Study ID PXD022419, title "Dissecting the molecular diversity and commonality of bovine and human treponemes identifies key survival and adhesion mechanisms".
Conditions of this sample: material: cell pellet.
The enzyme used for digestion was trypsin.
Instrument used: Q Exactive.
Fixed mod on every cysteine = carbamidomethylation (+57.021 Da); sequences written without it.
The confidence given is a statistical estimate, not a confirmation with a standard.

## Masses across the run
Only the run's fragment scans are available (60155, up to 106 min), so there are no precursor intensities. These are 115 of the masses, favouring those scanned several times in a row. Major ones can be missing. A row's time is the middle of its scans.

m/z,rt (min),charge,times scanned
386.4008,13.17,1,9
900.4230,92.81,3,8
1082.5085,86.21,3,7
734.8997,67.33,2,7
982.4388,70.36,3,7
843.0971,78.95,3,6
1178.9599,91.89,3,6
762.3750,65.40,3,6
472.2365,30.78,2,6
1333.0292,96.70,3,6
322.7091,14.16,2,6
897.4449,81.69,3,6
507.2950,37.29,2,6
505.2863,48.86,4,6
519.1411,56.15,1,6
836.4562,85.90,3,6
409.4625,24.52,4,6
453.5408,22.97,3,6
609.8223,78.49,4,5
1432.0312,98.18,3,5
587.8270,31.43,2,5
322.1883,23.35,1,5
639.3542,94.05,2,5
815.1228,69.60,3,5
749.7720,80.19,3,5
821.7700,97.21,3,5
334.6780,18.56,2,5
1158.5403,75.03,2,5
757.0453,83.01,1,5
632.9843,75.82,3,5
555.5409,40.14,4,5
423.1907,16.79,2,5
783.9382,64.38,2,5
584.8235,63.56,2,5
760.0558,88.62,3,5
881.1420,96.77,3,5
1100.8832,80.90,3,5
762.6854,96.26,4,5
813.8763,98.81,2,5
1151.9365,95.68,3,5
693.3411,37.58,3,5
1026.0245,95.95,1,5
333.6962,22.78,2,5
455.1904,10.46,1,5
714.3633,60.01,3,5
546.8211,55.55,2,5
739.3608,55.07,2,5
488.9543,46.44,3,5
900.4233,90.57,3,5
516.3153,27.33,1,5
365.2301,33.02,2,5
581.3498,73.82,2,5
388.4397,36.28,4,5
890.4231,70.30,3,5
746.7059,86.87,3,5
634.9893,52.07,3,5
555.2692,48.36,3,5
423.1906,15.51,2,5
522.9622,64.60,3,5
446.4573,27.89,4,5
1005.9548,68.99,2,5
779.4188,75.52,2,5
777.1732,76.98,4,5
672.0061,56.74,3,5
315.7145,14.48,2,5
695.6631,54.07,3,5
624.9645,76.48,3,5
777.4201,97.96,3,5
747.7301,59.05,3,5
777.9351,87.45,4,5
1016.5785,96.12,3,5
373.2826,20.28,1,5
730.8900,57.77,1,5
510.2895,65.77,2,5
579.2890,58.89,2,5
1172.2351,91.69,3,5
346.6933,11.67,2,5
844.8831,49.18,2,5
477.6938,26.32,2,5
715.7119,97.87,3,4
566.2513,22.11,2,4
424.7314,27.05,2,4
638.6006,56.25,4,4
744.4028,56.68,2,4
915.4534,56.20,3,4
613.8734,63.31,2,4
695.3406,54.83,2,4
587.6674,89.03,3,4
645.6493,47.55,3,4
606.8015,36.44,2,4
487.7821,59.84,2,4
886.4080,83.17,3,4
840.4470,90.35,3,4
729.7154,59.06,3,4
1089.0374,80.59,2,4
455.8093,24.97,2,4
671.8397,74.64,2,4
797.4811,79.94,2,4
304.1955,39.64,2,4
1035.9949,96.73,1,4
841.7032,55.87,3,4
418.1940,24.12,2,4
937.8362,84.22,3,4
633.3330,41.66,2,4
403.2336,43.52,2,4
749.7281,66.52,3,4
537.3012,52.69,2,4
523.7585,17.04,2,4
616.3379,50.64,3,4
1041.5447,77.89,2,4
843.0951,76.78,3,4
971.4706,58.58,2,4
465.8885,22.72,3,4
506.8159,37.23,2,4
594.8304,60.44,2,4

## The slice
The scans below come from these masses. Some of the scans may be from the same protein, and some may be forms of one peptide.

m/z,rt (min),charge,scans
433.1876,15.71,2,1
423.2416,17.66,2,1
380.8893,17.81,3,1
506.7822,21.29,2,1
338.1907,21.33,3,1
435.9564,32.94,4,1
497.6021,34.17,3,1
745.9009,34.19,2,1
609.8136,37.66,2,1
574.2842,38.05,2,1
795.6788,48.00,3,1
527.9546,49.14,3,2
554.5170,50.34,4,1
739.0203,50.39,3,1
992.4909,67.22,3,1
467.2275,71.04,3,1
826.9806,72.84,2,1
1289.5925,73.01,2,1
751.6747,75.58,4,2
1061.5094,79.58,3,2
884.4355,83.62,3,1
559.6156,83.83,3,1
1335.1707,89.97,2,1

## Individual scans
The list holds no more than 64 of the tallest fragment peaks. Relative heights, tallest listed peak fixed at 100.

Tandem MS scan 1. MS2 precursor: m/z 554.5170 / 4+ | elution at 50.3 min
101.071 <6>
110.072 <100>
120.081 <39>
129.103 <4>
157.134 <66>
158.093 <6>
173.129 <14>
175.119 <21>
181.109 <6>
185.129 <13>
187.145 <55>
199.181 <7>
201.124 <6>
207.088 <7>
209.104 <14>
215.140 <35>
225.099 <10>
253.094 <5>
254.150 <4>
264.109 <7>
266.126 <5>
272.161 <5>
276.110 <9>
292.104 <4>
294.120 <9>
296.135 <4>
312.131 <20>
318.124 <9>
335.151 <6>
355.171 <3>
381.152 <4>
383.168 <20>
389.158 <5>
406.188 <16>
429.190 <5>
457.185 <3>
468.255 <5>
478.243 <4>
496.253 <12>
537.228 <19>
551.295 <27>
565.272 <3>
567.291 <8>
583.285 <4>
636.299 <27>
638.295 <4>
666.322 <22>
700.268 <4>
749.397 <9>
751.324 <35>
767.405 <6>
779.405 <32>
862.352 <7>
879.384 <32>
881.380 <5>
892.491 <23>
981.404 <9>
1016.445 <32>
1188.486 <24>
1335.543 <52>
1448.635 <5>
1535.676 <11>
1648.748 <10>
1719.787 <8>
Fragment matches: immonium Q at 101.07; immonium H at 110.07; immonium F at 120.08; a_2 at 157.13; y_1-NH3 at 158.09; LS-CO internal at 173.13; y_1 at 175.12; HA-CO internal at 181.11; b_2 at 185.13; LS internal at 201.12; SH-H2O internal at 207.09; HA internal at 209.10; SH internal at 225.10; DH internal at 253.09; b_3-H2O at 254.15; HQ internal at 266.13; b_3 at 272.16; SSH-H2O internal at 294.12; SHA internal at 296.14; SSH internal at 312.13; y_2-NH3 at 318.12; y_2 at 335.15; DHQ internal at 381.15; SSHA internal at 383.17; y_3-NH3 at 389.16; y_3 at 406.19; FGDH internal at 457.19; a_5 at 468.26; b_5-H2O at 478.24; b_5 at 496.25; y_4 at 537.23; b_6 at 567.29; y_5 at 636.30; b_8-H2O at 749.40; y_6 at 751.32; b_8 at 767.41; y_7-NH3 at 862.35; y_7 at 879.38; y_8 at 1016.45; y_10 at 1188.49; y_11 at 1335.54; y_12 at 1448.64; y_13 at 1535.68; y_14 at 1648.75; y_15 at 1719.79
Possible identities:
1. ALSSHALSIFGDHQDVMACR [almost certain]
Source protein: Pyruvate:ferredoxin (Flavodoxin) oxidoreductase (nifJ, A0AAE6IUL6, Treponema phagedenis)

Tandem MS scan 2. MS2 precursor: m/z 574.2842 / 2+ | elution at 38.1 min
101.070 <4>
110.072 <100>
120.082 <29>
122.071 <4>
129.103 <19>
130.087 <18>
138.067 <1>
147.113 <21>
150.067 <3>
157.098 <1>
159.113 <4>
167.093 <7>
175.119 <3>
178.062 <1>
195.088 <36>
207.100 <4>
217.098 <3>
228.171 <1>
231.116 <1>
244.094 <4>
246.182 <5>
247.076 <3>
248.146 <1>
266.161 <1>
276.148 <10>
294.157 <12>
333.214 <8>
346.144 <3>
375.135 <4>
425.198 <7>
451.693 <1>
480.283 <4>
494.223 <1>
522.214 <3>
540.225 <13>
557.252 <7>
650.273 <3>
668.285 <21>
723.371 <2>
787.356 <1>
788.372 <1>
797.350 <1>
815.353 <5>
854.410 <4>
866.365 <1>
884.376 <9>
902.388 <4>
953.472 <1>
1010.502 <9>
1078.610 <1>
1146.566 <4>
Fragment matches: immonium Q at 101.07; immonium H at 110.07; immonium F at 120.08; y_1-H2O at 129.10; y_1-NH3 at 130.09; y_1 at 147.11; GV internal at 157.10; a_2 at 167.09; b_2 at 195.09; y_2-H2O at 228.17; VM internal at 231.12; DQ internal at 244.09; y_2 at 246.18; MD internal at 247.08; a_3 at 266.16; b_3-H2O at 276.15; b_3 at 294.16; y_3 at 333.21; VMD internal at 346.14; MDQ internal at 375.14; b_4 at 425.20; b_8++ at 451.69; y_4 at 480.28; b_5-H2O at 522.21; b_5 at 540.23; b_6-H2O at 650.27; b_6 at 668.29; y_6 at 723.37; a_7 at 787.36; b_7-H2O at 797.35; b_7 at 815.35; y_7 at 854.41; b_8-H2O at 884.38; b_8 at 902.39; y_8 at 953.47; y_9 at 1010.50
Possible identities:
1. HGVMDQFSVK [almost certain]
Source protein: Pyruvate:ferredoxin (Flavodoxin) oxidoreductase (nifJ, A0AAE6IUL6, Treponema phagedenis)

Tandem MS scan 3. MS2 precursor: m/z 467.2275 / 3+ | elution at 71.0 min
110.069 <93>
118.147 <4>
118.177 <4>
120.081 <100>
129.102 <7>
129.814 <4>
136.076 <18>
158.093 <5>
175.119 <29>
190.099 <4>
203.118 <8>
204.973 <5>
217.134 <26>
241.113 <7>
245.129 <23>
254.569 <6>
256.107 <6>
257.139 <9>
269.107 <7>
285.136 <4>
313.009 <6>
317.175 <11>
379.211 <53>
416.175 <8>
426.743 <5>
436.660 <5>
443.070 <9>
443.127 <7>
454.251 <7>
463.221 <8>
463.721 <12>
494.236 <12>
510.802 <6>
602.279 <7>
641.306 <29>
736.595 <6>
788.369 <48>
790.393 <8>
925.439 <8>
Fragment matches: immonium H at 110.07; immonium F at 120.08; y_1-NH3 at 158.09; y_1 at 175.12; PF-CO internal at 217.13; MH-CO internal at 241.11; PF internal at 245.13; HF-CO internal at 257.14; MH internal at 269.11; HF internal at 285.14; y_3 at 379.21; FMH internal at 416.18; y_7++ at 463.22; y_4 at 494.24; y_9++ at 602.28; y_5 at 641.31; y_6 at 788.37; y_7 at 925.44
Possible identities:
1. VPFMHFFDGFR [almost certain]
Source protein: Pyruvate:ferredoxin (Flavodoxin) oxidoreductase (nifJ, A0AAE6IUL6, Treponema phagedenis)

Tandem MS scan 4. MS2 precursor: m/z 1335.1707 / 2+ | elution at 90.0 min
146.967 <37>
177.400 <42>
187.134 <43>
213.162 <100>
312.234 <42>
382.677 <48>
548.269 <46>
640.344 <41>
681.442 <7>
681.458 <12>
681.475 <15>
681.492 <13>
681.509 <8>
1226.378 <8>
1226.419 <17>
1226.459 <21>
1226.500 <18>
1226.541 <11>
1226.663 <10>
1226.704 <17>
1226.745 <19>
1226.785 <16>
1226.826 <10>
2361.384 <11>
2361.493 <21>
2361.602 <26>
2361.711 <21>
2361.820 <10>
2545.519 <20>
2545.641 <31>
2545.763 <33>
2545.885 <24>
Fragment matches: b_2 at 213.16; b_3 at 312.23; y_5 at 548.27; b_7-H2O at 640.34
Possible identities:
1. VIVAMGSITETAEETVDYLVSQGEK [about even]
Source protein: Pyruvate:ferredoxin (Flavodoxin) oxidoreductase (nifJ, A0AAE6IUL6, Treponema phagedenis), if the peptide is right

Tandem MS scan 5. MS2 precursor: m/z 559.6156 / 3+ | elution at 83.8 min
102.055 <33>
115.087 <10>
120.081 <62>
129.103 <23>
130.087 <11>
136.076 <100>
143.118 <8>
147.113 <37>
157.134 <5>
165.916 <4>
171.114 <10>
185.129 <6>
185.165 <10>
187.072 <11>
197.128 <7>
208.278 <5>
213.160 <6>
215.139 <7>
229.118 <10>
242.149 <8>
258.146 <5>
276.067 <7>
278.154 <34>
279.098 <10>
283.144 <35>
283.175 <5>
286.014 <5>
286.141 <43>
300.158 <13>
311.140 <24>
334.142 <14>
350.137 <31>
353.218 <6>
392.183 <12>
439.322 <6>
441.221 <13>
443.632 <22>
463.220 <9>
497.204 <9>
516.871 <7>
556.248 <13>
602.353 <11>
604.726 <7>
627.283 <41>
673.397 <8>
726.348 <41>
Fragment matches: immonium E at 102.06; immonium F at 120.08; y_1-H2O at 129.10; y_1-NH3 at 130.09; immonium Y at 136.08; AV-CO internal at 143.12; y_1 at 147.11; AV internal at 171.11; IV-CO internal at 185.17; DA internal at 187.07; IV internal at 213.16; ID internal at 229.12; y_2 at 278.15; DY internal at 279.10; a_2 at 283.14; DAV internal at 286.14; IDA internal at 300.16; b_2 at 311.14; ADY internal at 350.14; YID internal at 392.18; y_3 at 441.22; YIDA internal at 463.22; y_4 at 556.25; y_5 at 627.28; y_6 at 726.35
Possible identities:
1. FYIDAVEIVADYMK [almost certain]
Source protein: Pyruvate:ferredoxin (Flavodoxin) oxidoreductase (nifJ, A0AAE6IUL6, Treponema phagedenis)

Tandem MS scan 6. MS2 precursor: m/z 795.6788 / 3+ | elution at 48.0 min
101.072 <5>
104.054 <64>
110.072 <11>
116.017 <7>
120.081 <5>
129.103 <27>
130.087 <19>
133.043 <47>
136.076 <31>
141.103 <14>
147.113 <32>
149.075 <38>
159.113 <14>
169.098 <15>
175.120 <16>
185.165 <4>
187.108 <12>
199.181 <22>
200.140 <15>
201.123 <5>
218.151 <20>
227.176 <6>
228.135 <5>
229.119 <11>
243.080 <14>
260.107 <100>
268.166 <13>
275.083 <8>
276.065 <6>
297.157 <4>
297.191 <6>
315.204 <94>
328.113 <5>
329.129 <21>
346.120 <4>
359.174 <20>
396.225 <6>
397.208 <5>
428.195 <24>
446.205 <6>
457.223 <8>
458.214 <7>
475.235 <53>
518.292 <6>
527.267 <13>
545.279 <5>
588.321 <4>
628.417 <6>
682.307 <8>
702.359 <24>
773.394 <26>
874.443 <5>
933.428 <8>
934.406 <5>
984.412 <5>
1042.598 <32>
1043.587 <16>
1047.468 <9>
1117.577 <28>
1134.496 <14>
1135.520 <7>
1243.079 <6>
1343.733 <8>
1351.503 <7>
Fragment matches: immonium Q at 101.07; immonium M at 104.05; y_1-H2O at 129.10; y_1-NH3 at 130.09; immonium C(cam) at 133.04; PA-CO internal at 141.10; y_1 at 147.11; VS-CO internal at 159.11; PA internal at 169.10; VS internal at 187.11; y_2-H2O at 200.14; y_2-NH3 at 201.12; y_2 at 218.15; QV internal at 228.14; LD internal at 229.12; b_2-NH3 at 243.08; b_2 at 260.11; NC internal at 275.08; DC internal at 276.07; y_3-H2O at 297.19; y_3 at 315.20; CPA internal at 329.13; NCA internal at 346.12; b_3 at 359.17; b_4-H2O at 428.20; b_4 at 446.21; y_4-H2O at 457.22; y_4-NH3 at 458.21; y_4 at 475.24; b_5-H2O at 527.27; b_5 at 545.28; y_5 at 588.32; y_6 at 702.36; b_7 at 773.39; b_8 at 933.43; y_9 at 1047.47; y_10 at 1134.50
Possible identities:
1. MQVSVLDCTGCSNCANICPAK [almost certain]
Source protein: Pyruvate:ferredoxin (Flavodoxin) oxidoreductase (nifJ, A0AAE6IUL6, Treponema phagedenis)

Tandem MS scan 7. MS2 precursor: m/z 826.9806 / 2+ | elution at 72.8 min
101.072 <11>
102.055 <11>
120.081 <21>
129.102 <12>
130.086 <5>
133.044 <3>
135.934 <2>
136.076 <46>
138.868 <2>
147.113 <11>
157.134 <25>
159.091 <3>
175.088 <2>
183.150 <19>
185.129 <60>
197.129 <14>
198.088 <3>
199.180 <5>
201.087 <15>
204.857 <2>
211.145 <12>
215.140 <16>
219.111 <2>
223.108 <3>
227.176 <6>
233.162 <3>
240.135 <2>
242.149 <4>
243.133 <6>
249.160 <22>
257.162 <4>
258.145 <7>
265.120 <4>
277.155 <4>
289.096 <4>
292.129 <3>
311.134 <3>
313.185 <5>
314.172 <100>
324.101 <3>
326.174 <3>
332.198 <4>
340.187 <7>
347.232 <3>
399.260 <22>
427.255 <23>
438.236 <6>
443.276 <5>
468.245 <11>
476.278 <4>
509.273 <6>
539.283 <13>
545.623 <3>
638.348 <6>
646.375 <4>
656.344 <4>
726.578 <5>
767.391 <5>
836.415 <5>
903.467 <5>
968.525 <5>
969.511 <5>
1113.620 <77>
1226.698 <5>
Fragment matches: immonium Q at 101.07; immonium E at 102.06; y_1-H2O at 129.10; y_1-NH3 at 130.09; y_1 at 147.11; a_2 at 157.13; IP-CO internal at 183.15; b_2 at 185.13; II-CO internal at 199.18; AE internal at 201.09; IP internal at 211.15; EI-CO internal at 215.14; II internal at 227.18; EI internal at 243.13; b_3 at 314.17; PIE internal at 340.19; y_3 at 347.23; a_4 at 399.26; b_4 at 427.26; PIEQ internal at 468.25; y_4 at 476.28; PIEQA internal at 539.28; PIEQAV internal at 638.35; y_6 at 646.38; y_8 at 903.47; y_10 at 1113.62; y_11 at 1226.70
Possible identities:
1. LAEIIPIEQAVESLK [almost certain]
Source protein: Pyruvate:ferredoxin (Flavodoxin) oxidoreductase (nifJ, A0AAE6IUL6, Treponema phagedenis)
Another precursor seems to contribute: IYTSEYCQLNGALGAALFAYQK [z=3] - b_2 at 277.16; y_3 at 438.24; y_4 at 509.27; y_5 at 656.34; y_9 at 968.53

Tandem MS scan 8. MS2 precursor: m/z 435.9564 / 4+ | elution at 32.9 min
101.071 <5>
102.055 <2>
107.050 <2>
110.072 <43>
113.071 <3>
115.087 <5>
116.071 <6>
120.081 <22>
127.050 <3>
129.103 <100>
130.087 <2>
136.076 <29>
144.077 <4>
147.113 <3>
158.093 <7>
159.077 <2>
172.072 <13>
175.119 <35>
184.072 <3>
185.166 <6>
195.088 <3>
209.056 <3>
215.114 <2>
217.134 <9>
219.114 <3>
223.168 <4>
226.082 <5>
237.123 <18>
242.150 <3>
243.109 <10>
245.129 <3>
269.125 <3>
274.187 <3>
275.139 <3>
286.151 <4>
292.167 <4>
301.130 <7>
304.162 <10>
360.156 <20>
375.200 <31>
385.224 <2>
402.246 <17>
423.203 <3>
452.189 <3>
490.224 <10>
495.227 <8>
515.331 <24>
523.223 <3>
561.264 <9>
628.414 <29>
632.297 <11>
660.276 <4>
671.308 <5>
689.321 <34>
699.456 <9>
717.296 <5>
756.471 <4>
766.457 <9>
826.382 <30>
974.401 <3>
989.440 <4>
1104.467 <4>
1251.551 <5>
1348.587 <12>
Fragment matches: immonium E at 102.06; immonium H at 110.07; immonium F at 120.08; immonium Y at 136.08; y_1-NH3 at 158.09; y_1 at 175.12; HG internal at 195.09; PF-CO internal at 217.13; a_2 at 237.12; PF internal at 245.13; y_2-H2O at 286.15; YK internal at 292.17; YH internal at 301.13; y_2 at 304.16; PFD internal at 360.16; y_3 at 375.20; y_4 at 490.22; y_9++ at 495.23; PFDY internal at 523.22; y_5 at 561.26; y_6 at 632.30; PFDYH internal at 660.28; y_7-H2O at 671.31; y_7 at 689.32; PFDYHG internal at 717.30; y_8 at 826.38; y_9 at 989.44; y_10 at 1104.47; y_11 at 1251.55; y_12 at 1348.59
Possible identities:
1. TYKPFDYHGAADAER [almost certain]
Source protein: Pyruvate:ferredoxin (Flavodoxin) oxidoreductase (nifJ, A0AAE6IUL6, Treponema phagedenis)
Another precursor seems to contribute: NGALIQVR [z=2] - b_2 at 172.07; b_3 at 243.11; y_2 at 274.19; y_3 at 402.25; y_4 at 515.33; y_5 at 628.41; y_6 at 699.46; y_7 at 756.47

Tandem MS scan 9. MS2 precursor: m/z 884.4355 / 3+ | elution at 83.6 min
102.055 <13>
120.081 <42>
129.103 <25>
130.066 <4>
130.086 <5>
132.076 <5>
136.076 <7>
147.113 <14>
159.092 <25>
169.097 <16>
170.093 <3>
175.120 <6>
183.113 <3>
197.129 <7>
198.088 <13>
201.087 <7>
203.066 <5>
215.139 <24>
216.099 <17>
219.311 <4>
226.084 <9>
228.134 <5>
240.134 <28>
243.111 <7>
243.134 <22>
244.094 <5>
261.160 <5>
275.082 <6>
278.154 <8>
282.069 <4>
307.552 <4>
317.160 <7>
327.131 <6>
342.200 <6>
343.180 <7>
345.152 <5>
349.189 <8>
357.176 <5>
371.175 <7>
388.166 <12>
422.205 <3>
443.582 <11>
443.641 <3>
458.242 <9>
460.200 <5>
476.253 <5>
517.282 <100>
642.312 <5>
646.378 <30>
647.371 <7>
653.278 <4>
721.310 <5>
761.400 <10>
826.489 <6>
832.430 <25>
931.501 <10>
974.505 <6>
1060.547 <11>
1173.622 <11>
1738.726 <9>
Fragment matches: immonium E at 102.06; immonium F at 120.08; y_1-H2O at 129.10; y_1-NH3 at 130.09; y_1 at 147.11; immonium W at 159.09; b_3-H2O at 198.09; b_3 at 216.10; PAA internal at 240.13; y_2 at 278.15; y_3 at 349.19; LEN internal at 357.18; PAAM internal at 371.18; LNC internal at 388.17; b_5-H2O at 458.24; CLW internal at 460.20; b_5 at 476.25; y_5 at 517.28; y_9 at 974.51
Possible identities:
1. GGTFLLNCLWSDAELENTIPAAMK [highly likely]
Source protein: Pyruvate:ferredoxin (Flavodoxin) oxidoreductase (nifJ, A0AAE6IUL6, Treponema phagedenis)

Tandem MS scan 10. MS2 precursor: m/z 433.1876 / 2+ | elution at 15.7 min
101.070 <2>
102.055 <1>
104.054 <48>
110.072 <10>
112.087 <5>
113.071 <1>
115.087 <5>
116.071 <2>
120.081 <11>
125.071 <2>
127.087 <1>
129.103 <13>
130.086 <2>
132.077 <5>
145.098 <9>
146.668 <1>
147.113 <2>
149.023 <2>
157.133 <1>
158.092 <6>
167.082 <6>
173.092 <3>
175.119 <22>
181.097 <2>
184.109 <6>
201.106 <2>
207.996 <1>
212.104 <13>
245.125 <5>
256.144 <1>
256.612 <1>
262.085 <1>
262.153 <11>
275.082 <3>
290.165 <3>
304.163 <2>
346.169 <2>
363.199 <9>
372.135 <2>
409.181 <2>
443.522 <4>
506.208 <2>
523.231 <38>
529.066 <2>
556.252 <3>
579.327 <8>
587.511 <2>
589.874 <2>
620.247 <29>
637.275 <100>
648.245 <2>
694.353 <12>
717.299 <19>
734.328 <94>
Fragment matches: immonium M at 104.05; immonium R-NH3 at 112.09; y_1-NH3 at 158.09; y_1 at 175.12; PN-CO internal at 184.11; a_2 at 201.11; PN internal at 212.10; y_2-NH3 at 245.13; CT internal at 262.09; y_2 at 262.15; NC internal at 275.08; y_3 at 363.20; PNC internal at 372.14; y_4-NH3 at 506.21; y_4 at 523.23; y_5-NH3 at 620.25; y_5 at 637.28; y_6-NH3 at 717.30; y_6 at 734.33
Possible identities:
1. MPNCTSR [almost certain]
Source protein: Pyruvate:ferredoxin (Flavodoxin) oxidoreductase (nifJ, A0AAE6IUL6, Treponema phagedenis)

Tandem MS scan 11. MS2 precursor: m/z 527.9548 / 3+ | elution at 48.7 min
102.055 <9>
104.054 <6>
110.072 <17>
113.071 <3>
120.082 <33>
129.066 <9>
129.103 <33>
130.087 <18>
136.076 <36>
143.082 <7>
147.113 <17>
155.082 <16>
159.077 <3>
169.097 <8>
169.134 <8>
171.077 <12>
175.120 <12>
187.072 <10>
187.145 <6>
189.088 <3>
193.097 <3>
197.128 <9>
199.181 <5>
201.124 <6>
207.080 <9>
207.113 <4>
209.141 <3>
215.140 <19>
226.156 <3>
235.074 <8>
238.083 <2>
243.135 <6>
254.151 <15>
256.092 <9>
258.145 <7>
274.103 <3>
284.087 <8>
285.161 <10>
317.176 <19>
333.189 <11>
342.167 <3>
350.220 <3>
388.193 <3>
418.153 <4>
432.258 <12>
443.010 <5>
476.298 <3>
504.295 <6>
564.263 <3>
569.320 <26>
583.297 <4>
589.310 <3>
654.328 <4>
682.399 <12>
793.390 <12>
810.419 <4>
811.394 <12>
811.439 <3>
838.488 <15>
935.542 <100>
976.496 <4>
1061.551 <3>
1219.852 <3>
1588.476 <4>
Fragment matches: immonium E at 102.06; immonium M at 104.05; immonium H at 110.07; b_2-CH4SO at 171.08; y_1 at 175.12; a_2 at 207.08; b_2 at 235.07; PGV internal at 254.15; SGE-H2O internal at 256.09; VSA internal at 258.15; SGE internal at 274.10; y_5++ at 285.16; y_3 at 333.19; VLH internal at 350.22; y_4 at 432.26; PGVLH internal at 504.30; y_5 at 569.32; y_6 at 682.40; y_8 at 838.49; y_9 at 935.54
Possible identities:
1. M(ox)SGELLPGVLHVSAR [almost certain]
Source protein: Pyruvate:ferredoxin (Flavodoxin) oxidoreductase (nifJ, A0AAE6IUL6, Treponema phagedenis)

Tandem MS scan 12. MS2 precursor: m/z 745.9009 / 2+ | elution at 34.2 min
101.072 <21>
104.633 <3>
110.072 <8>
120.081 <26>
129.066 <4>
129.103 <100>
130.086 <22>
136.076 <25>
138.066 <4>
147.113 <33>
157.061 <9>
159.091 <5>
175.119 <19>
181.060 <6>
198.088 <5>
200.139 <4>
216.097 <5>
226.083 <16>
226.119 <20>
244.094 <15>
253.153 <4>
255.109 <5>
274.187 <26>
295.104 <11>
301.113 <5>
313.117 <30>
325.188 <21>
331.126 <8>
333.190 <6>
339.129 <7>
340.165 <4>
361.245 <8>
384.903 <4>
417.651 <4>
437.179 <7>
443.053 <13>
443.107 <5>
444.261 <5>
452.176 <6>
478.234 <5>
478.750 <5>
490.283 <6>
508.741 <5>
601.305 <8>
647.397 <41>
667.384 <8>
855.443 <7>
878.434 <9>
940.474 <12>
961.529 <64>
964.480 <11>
Fragment matches: immonium Q at 101.07; immonium F at 120.08; y_1-H2O at 129.10; y_1-NH3 at 130.09; y_1 at 147.11; a_2 at 216.10; b_2-H2O at 226.08; b_2 at 244.09; b_3-H2O at 313.12; PQV internal at 325.19; b_3 at 331.13; y_3 at 361.25; y_4 at 490.28; y_8 at 961.53
Possible identities:
1. ENSAKPQVFETIK [almost certain]
Source protein: Pyruvate:ferredoxin (Flavodoxin) oxidoreductase (nifJ, A0AAE6IUL6, Treponema phagedenis)

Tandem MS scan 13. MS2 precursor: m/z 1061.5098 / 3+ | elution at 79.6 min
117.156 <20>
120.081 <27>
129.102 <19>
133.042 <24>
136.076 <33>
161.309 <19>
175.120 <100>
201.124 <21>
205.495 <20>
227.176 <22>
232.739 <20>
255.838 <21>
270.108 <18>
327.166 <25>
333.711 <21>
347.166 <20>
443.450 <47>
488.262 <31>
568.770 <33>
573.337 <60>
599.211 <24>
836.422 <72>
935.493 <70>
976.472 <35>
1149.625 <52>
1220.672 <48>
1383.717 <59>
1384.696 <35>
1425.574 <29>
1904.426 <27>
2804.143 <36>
Fragment matches: immonium F at 120.08; immonium C(cam) at 133.04; immonium Y at 136.08; y_1 at 175.12; VT internal at 201.12; LL internal at 227.18; y_3 at 347.17; b_9-H2O++ at 488.26; b_10-NH3++ at 568.77; y_7 at 836.42; y_8 at 935.49; b_9-NH3 at 976.47; y_10 at 1149.63; y_11 at 1220.67; y_12 at 1383.72
Possible identities:
1. QPLLEFHGACAGCGETAYATLVTQLFGDR [highly likely]
Source protein: Pyruvate:ferredoxin (Flavodoxin) oxidoreductase (nifJ, A0AAE6IUL6, Treponema phagedenis)

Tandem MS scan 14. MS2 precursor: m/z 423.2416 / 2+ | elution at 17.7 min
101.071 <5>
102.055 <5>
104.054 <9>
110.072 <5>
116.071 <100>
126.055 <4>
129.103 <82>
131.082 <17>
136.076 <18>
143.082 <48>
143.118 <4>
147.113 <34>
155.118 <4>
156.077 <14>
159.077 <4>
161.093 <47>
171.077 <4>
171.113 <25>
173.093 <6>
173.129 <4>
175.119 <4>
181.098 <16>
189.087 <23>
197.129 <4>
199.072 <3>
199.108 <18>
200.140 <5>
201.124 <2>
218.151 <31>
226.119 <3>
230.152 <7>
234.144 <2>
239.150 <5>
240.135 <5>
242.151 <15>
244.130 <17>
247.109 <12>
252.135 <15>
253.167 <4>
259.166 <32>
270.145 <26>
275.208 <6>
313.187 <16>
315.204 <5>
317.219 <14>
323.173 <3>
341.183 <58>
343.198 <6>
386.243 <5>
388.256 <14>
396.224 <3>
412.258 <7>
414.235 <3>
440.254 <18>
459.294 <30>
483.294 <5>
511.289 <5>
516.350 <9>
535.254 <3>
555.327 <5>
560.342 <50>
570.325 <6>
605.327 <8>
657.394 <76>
Fragment matches: y_1-H2O at 129.10; y_1 at 147.11; a_2 at 161.09; b_2-H2O at 171.08; b_2 at 189.09; y_2-H2O at 200.14; y_2-NH3 at 201.12; y_2 at 218.15; TAA-H2O internal at 226.12; y_5++ at 230.15; AAV internal at 242.15; TAA internal at 244.13; PTA-H2O internal at 252.14; PTA internal at 270.15; AAVA internal at 313.19; y_3 at 317.22; PTAA internal at 341.18; TAAV internal at 343.20; y_4 at 388.26; parent-H2O++ at 414.24; PTAAV internal at 440.25; y_5 at 459.29; PTAAVA internal at 511.29; y_6 at 560.34; y_7 at 657.39
Possible identities:
1. STPTAAVAK [almost certain]
Source protein: Pyruvate:ferredoxin (Flavodoxin) oxidoreductase (nifJ, A0AAE6IUL6, Treponema phagedenis)

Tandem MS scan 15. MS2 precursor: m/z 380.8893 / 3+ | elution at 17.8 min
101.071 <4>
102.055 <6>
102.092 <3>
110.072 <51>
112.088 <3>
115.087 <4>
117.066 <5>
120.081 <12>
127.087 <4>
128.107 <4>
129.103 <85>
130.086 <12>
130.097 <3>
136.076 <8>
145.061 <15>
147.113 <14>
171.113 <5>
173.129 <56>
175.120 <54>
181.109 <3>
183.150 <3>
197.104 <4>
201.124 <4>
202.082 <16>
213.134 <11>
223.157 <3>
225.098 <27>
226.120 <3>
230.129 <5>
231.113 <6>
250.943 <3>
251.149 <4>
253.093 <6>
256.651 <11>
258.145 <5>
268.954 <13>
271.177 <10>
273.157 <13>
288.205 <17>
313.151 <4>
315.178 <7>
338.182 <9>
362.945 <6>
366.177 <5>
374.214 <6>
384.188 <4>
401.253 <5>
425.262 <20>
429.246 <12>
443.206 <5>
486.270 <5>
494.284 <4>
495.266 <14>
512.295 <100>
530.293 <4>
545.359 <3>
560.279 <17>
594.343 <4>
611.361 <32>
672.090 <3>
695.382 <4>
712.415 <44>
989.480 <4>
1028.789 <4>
Fragment matches: immonium H at 110.07; immonium R-NH3 at 112.09; SG-CO internal at 117.07; SG internal at 145.06; VT-CO internal at 173.13; y_1 at 175.12; SH-CO internal at 197.10; VT internal at 201.12; SGG internal at 202.08; y_3++ at 213.13; HL-CO internal at 223.16; SH internal at 225.10; HL internal at 251.15; y_4++ at 256.65; GVT internal at 258.15; y_2-NH3 at 271.18; b_3 at 273.16; y_2 at 288.21; b_4-NH3 at 313.15; SHL internal at 338.18; a_5 at 401.25; y_3 at 425.26; b_5 at 429.25; y_4-H2O at 494.28; y_4-NH3 at 495.27; y_4 at 512.30; b_6 at 530.29; y_5-NH3 at 594.34; y_5 at 611.36; y_6-NH3 at 695.38; y_6 at 712.42
Possible identities:
1. KSGGVTVSHLR [almost certain]
Source protein: Pyruvate:ferredoxin (Flavodoxin) oxidoreductase (nifJ, A0AAE6IUL6, Treponema phagedenis)

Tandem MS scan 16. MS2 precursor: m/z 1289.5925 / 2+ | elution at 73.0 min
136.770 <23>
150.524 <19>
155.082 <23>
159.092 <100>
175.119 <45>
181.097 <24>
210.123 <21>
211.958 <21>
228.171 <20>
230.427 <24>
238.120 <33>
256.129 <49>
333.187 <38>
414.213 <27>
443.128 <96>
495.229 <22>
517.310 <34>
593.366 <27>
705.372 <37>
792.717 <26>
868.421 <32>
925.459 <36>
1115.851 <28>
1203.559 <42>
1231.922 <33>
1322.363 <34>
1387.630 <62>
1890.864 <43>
Fragment matches: b_2 at 155.08; immonium W at 159.09; y_1 at 175.12; b_3-H2O at 238.12; b_3 at 256.13; y_3 at 333.19; y_5 at 517.31; y_7 at 705.37; y_9 at 925.46
Possible identities:
1. GPTWASSLFEDNANYGYGMALGTR [highly likely]
Source protein: Pyruvate:ferredoxin (Flavodoxin) oxidoreductase (nifJ, A0AAE6IUL6, Treponema phagedenis)

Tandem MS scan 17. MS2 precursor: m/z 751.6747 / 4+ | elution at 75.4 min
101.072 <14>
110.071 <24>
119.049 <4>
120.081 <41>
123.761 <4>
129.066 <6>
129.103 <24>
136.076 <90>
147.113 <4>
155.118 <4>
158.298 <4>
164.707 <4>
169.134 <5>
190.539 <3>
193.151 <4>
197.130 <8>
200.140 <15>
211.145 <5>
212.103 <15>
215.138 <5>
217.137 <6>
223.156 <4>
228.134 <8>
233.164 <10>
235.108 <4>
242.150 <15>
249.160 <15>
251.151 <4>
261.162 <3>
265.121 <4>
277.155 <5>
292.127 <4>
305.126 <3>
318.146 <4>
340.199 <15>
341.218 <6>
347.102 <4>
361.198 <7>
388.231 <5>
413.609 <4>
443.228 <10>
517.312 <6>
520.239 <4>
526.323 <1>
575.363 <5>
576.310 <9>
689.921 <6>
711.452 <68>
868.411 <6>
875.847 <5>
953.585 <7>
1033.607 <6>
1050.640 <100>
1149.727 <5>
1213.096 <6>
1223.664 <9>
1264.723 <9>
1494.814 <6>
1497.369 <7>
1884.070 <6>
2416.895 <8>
Fragment matches: a_2 at 101.07; immonium H at 110.07; b_2 at 129.07; immonium Y at 136.08; VP-CO internal at 169.13; VP internal at 197.13; PL internal at 211.15; PN internal at 212.10; LH-CO internal at 223.16; AY internal at 235.11; b_3 at 242.15; LY-CO internal at 249.16; LH internal at 251.15; LY internal at 277.16; PNK internal at 340.20; y_4 at 388.23; y_10-NH3++ at 517.31; y_11++ at 575.36; y_7 at 711.45; y_9 at 953.59; y_10-NH3 at 1033.61; y_10 at 1050.64; y_11 at 1149.73; y_12 at 1264.72
Possible identities:
1. GALYEPLHLDILGAYIDVPNKPIIVGGR [highly likely]
Source protein: Pyruvate:ferredoxin (Flavodoxin) oxidoreductase (nifJ, A0AAE6IUL6, Treponema phagedenis)

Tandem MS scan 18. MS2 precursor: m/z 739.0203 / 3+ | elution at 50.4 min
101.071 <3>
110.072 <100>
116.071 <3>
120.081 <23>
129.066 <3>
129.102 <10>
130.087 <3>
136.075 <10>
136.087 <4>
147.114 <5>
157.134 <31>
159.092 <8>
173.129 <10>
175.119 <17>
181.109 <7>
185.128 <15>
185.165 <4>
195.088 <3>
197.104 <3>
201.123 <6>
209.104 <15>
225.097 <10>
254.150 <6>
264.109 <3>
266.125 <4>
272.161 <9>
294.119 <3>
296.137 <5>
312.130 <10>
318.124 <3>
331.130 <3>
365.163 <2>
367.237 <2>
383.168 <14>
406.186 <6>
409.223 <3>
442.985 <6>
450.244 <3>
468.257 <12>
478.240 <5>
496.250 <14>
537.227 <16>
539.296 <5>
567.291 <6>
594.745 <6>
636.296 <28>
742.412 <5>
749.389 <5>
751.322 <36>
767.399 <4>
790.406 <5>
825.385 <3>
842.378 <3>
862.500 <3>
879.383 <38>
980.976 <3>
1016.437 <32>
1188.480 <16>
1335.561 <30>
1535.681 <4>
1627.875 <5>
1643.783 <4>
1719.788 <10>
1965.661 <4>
The same neutral mass as scan 1, in a different charge state and at about the same time. The peaks in common include that scan's y_5, y_6, y_7, y_8, y_10, y_11, y_13 and y_15.
Fragment matches: immonium Q at 101.07; immonium H at 110.07; immonium F at 120.08; a_2 at 157.13; LS-CO internal at 173.13; y_1 at 175.12; HA-CO internal at 181.11; b_2 at 185.13; SH-CO internal at 197.10; LS internal at 201.12; HA internal at 209.10; SH internal at 225.10; b_3-H2O at 254.15; HQ internal at 266.13; b_3 at 272.16; SSH-H2O internal at 294.12; SHA internal at 296.14; SSH internal at 312.13; y_2-NH3 at 318.12; SSHA internal at 383.17; y_3 at 406.19; SHAL internal at 409.22; a_5 at 468.26; b_5-H2O at 478.24; b_5 at 496.25; y_4 at 537.23; a_6 at 539.30; b_6 at 567.29; y_10++ at 594.75; y_5 at 636.30; b_8-H2O at 749.39; y_6 at 751.32; b_8 at 767.40; y_7 at 879.38; y_8 at 1016.44; y_10 at 1188.48; y_11 at 1335.56; y_13 at 1535.68; y_15 at 1719.79
Possible identities:
1. ALSSHALSIFGDHQDVMACR [almost certain]
Source protein: Pyruvate:ferredoxin (Flavodoxin) oxidoreductase (nifJ, A0AAE6IUL6, Treponema phagedenis)

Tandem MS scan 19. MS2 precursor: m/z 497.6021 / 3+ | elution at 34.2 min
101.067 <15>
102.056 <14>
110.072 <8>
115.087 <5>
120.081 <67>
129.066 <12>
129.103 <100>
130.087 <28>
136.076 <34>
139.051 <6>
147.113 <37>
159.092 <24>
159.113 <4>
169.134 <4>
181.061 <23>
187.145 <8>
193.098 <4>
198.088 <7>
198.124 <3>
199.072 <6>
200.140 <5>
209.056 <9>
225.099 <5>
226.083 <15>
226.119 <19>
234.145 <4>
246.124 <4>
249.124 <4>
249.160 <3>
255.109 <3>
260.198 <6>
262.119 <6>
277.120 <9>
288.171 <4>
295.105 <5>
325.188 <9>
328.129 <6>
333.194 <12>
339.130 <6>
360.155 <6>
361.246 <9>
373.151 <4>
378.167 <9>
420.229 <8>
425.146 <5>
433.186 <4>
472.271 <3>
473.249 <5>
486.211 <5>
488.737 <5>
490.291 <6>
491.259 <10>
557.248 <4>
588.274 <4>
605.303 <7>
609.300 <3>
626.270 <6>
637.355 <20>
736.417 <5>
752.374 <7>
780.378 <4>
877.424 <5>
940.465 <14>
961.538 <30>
The same neutral mass as scan 12, in a different charge state and at about the same time. Recurring here: scan 12's y_1, y_3, y_4 and y_8.
Fragment matches: a_1 at 102.06; immonium F at 120.08; y_1-H2O at 129.10; y_1-NH3 at 130.09; y_1 at 147.11; b_2-H2O at 226.08; y_2 at 260.20; PQV internal at 325.19; FET-H2O internal at 360.16; y_3 at 361.25; FET internal at 378.17; y_4 at 490.29; b_6-H2O at 609.30; y_5 at 637.36; y_8 at 961.54
Possible identities:
1. ENSAKPQVFETIK [almost certain]
Source protein: Pyruvate:ferredoxin (Flavodoxin) oxidoreductase (nifJ, A0AAE6IUL6, Treponema phagedenis)
Another precursor seems to contribute: QNFNASWK [z=2] - y_2 at 333.19; y_3 at 420.23; y_4 at 491.26; y_5 at 605.30; y_6 at 752.37

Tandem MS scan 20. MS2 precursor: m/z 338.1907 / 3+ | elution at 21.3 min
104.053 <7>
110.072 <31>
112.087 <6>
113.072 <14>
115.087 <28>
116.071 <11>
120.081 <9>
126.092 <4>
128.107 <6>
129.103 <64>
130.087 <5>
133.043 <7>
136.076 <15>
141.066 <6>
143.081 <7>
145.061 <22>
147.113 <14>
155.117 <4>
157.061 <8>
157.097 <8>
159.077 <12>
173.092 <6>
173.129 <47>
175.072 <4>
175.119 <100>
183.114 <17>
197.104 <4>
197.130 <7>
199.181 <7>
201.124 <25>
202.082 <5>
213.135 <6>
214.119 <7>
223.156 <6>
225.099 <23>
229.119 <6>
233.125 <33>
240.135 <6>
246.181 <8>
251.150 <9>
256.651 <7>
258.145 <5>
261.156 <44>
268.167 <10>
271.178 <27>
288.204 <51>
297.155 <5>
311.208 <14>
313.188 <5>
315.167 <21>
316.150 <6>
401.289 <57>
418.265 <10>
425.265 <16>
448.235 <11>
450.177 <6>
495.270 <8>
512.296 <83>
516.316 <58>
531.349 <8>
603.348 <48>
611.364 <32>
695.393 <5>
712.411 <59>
Compared with scan 15, the neutral mass is about 128.10 Da lighter. The peaks in common include that scan's y_1, y_2, y_3, y_3++, y_4, y_4++, y_5 and y_6. Shifted by that mass: scan 15's b_3 to 145.06 (b_2 here).
Fragment matches: immonium H at 110.07; immonium R-NH3 at 112.09; b_2 at 145.06; y_1 at 175.12; b_3 at 202.08; y_3++ at 213.14; GGV internal at 214.12; GVT-H2O internal at 240.14; y_4++ at 256.65; GVT internal at 258.15; y_2-NH3 at 271.18; y_2 at 288.20; GGVT internal at 315.17; y_3 at 425.27; y_4-NH3 at 495.27; y_4 at 512.30; y_5 at 611.36; y_6 at 712.41
Possible identities:
1. SGGVTVSHLR [almost certain]
Source protein: Pyruvate:ferredoxin (Flavodoxin) oxidoreductase (nifJ, A0AAE6IUL6, Treponema phagedenis)

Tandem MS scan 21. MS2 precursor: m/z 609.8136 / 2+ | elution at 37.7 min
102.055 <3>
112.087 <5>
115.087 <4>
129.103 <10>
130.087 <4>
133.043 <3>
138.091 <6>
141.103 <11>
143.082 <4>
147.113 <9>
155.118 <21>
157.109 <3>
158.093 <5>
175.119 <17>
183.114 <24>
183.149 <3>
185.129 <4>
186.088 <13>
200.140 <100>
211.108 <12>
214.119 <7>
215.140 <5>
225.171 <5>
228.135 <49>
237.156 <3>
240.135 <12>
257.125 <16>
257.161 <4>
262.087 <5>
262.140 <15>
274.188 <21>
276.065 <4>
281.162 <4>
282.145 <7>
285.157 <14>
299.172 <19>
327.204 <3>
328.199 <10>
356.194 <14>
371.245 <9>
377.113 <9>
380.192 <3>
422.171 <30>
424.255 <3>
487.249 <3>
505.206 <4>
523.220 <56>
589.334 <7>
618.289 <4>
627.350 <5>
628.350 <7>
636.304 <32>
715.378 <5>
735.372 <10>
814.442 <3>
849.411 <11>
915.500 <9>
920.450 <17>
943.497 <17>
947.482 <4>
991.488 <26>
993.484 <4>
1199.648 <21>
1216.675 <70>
Fragment matches: AA-CO internal at 115.09; y_1-H2O at 129.10; y_1-NH3 at 130.09; immonium C(cam) at 133.04; AA internal at 143.08; y_1 at 147.11; AN-CO internal at 158.09; LA internal at 185.13; AN internal at 186.09; a_2 at 200.14; b_2-NH3 at 211.11; NV internal at 214.12; IT internal at 215.14; b_2 at 228.14; AAN internal at 257.13; TC internal at 262.09; y_2 at 262.14; CD internal at 276.07; b_3-H2O at 281.16; b_3-NH3 at 282.15; ANV internal at 285.16; b_3 at 299.17; NVI internal at 327.20; AANV internal at 356.19; TCD internal at 377.11; y_3 at 422.17; y_4-H2O at 505.21; y_4 at 523.22; y_5-H2O at 618.29; y_5 at 636.30; y_6 at 735.37; y_7 at 849.41; y_8 at 920.45; y_9 at 991.49
Possible identities:
1. NLAANVITCDK [almost certain]
Source protein: Pyruvate:ferredoxin (Flavodoxin) oxidoreductase (nifJ, A0AAE6IUL6, Treponema phagedenis)

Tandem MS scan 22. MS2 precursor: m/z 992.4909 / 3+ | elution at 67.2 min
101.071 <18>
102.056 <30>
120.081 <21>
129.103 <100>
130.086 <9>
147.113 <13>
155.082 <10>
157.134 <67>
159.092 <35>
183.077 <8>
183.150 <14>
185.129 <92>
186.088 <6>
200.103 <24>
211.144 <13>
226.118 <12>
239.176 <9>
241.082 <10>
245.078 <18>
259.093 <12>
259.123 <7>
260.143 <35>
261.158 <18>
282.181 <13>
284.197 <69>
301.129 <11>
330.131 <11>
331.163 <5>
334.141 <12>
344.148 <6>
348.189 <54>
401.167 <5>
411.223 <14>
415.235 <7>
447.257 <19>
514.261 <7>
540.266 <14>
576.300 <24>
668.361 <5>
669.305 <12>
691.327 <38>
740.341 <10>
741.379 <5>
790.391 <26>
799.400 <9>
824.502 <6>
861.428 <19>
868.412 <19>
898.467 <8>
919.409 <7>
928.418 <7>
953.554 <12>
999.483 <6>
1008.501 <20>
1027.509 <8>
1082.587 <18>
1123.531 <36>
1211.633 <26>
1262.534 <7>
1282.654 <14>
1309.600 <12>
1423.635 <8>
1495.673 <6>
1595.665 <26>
Fragment matches: immonium Q at 101.07; immonium E at 102.06; immonium F at 120.08; y_1-H2O at 129.10; y_1-NH3 at 130.09; y_1 at 147.11; a_2 at 157.13; immonium W at 159.09; PL-CO internal at 183.15; b_2 at 185.13; AN internal at 186.09; AQ internal at 200.10; PL internal at 211.14; EE-H2O internal at 241.08; DE internal at 245.08; EE internal at 259.09; MK internal at 260.14; y_2 at 261.16; PLA internal at 282.18; b_3 at 284.20; NW internal at 301.13; AEE internal at 330.13; y_3-NH3 at 331.16; DFA internal at 334.14; VDE internal at 344.15; y_3 at 348.19; PLAE internal at 411.22; b_4 at 415.24; y_4 at 447.26; PLAEE internal at 540.27; y_5 at 576.30; PLAEEE internal at 669.31; y_6 at 691.33; b_14++ at 741.38; y_7 at 790.39; b_8 at 824.50; y_8 at 861.43; b_9 at 953.55; y_9 at 1008.50; b_10 at 1082.59; y_10 at 1123.53; b_11 at 1211.63; b_12 at 1282.65; y_11 at 1309.60; y_12 at 1423.64
Possible identities:
1. ALVMKPLAEEEAQAANWDFAVDEVSNK [almost certain]
Source protein: Pyruvate:ferredoxin (Flavodoxin) oxidoreductase (nifJ, A0AAE6IUL6, Treponema phagedenis)

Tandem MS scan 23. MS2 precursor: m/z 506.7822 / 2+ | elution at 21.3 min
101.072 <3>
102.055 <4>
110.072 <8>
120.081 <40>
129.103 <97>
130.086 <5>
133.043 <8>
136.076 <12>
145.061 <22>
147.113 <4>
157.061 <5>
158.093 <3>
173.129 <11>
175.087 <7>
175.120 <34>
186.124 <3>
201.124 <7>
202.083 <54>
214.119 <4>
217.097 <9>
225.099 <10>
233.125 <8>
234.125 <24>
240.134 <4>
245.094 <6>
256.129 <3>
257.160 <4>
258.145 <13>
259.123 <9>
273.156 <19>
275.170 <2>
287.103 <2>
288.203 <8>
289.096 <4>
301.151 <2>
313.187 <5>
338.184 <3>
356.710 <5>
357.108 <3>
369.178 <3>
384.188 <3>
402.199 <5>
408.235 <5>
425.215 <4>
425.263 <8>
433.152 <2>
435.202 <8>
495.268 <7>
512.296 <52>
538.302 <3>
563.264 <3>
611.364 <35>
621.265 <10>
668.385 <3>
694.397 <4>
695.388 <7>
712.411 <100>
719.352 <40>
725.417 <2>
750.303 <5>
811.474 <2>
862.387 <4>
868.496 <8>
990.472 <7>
Same neutral mass as scan 20, at another charge and at about the same time. Shared peaks include scan 20's b_2, b_3, y_1, y_2, y_3, y_4, y_5 and y_6.
Fragment matches: immonium H at 110.07; b_2 at 145.06; y_1-NH3 at 158.09; VT-CO internal at 173.13; y_1 at 175.12; VT internal at 201.12; b_3 at 202.08; GGV internal at 214.12; SH internal at 225.10; GVT-H2O internal at 240.13; GVT internal at 258.15; a_4 at 273.16; y_2 at 288.20; b_4 at 301.15; SHL internal at 338.18; y_6++ at 356.71; b_5-H2O at 384.19; b_5 at 402.20; y_3-NH3 at 408.24; TVSH internal at 425.22; y_3 at 425.26; y_4-NH3 at 495.27; y_4 at 512.30; y_5 at 611.36; y_6-H2O at 694.40; y_6-NH3 at 695.39; y_6 at 712.41; y_7 at 811.47; y_8 at 868.50
Possible identities:
1. SGGVTVSHLR [almost certain]
Source protein: Pyruvate:ferredoxin (Flavodoxin) oxidoreductase (nifJ, A0AAE6IUL6, Treponema phagedenis)

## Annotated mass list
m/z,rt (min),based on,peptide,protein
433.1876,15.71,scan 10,MPNCTSR,nifJ
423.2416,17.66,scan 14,STPTAAVAK,nifJ
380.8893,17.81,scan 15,KSGGVTVSHLR,nifJ
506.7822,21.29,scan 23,SGGVTVSHLR,nifJ
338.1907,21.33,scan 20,SGGVTVSHLR,nifJ
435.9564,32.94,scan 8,TYKPFDYHGAADAER,nifJ
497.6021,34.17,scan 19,ENSAKPQVFETIK,nifJ
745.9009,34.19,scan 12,ENSAKPQVFETIK,nifJ
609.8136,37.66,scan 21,NLAANVITCDK,nifJ
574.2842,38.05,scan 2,HGVMDQFSVK,nifJ
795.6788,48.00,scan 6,MQVSVLDCTGCSNCANICPAK,nifJ
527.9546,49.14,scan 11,M(ox)SGELLPGVLHVSAR,nifJ
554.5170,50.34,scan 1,ALSSHALSIFGDHQDVMACR,nifJ
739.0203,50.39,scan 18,ALSSHALSIFGDHQDVMACR,nifJ
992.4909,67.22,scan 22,ALVMKPLAEEEAQAANWDFAVDEVSNK,nifJ
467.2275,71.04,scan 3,VPFMHFFDGFR,nifJ
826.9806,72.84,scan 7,LAEIIPIEQAVESLK,nifJ
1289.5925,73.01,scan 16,GPTWASSLFEDNANYGYGMALGTR,nifJ
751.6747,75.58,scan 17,GALYEPLHLDILGAYIDVPNKPIIVGGR,nifJ
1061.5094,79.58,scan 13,QPLLEFHGACAGCGETAYATLVTQLFGDR,nifJ
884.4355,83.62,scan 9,GGTFLLNCLWSDAELENTIPAAMK,nifJ
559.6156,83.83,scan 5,FYIDAVEIVADYMK,nifJ
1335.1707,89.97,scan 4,VIVAMGSITETAEETVDYLVSQGEK (uncertain),"nifJ, if the peptide is right"

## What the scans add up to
- Scans 1, 2, 3, 5, 6, 7, 8, 9, 10, 11, 12, 13, 14, 15, 16, 17, 18, 19, 20, 21, 22 and 23: 19 peptides of Pyruvate:ferredoxin (Flavodoxin) oxidoreductase (nifJ, A0AAE6IUL6, Treponema phagedenis). These scans cover residues 100-134, 165-175, 235-248, 257-271, 334-361, 458-468, 506-529, 568-582, 665-671, 713-725, 738-758, 761-797, 803-831, 861-884, 919-929 and 1037-1045 of its 1202 residues. Scan 4 may belong here too.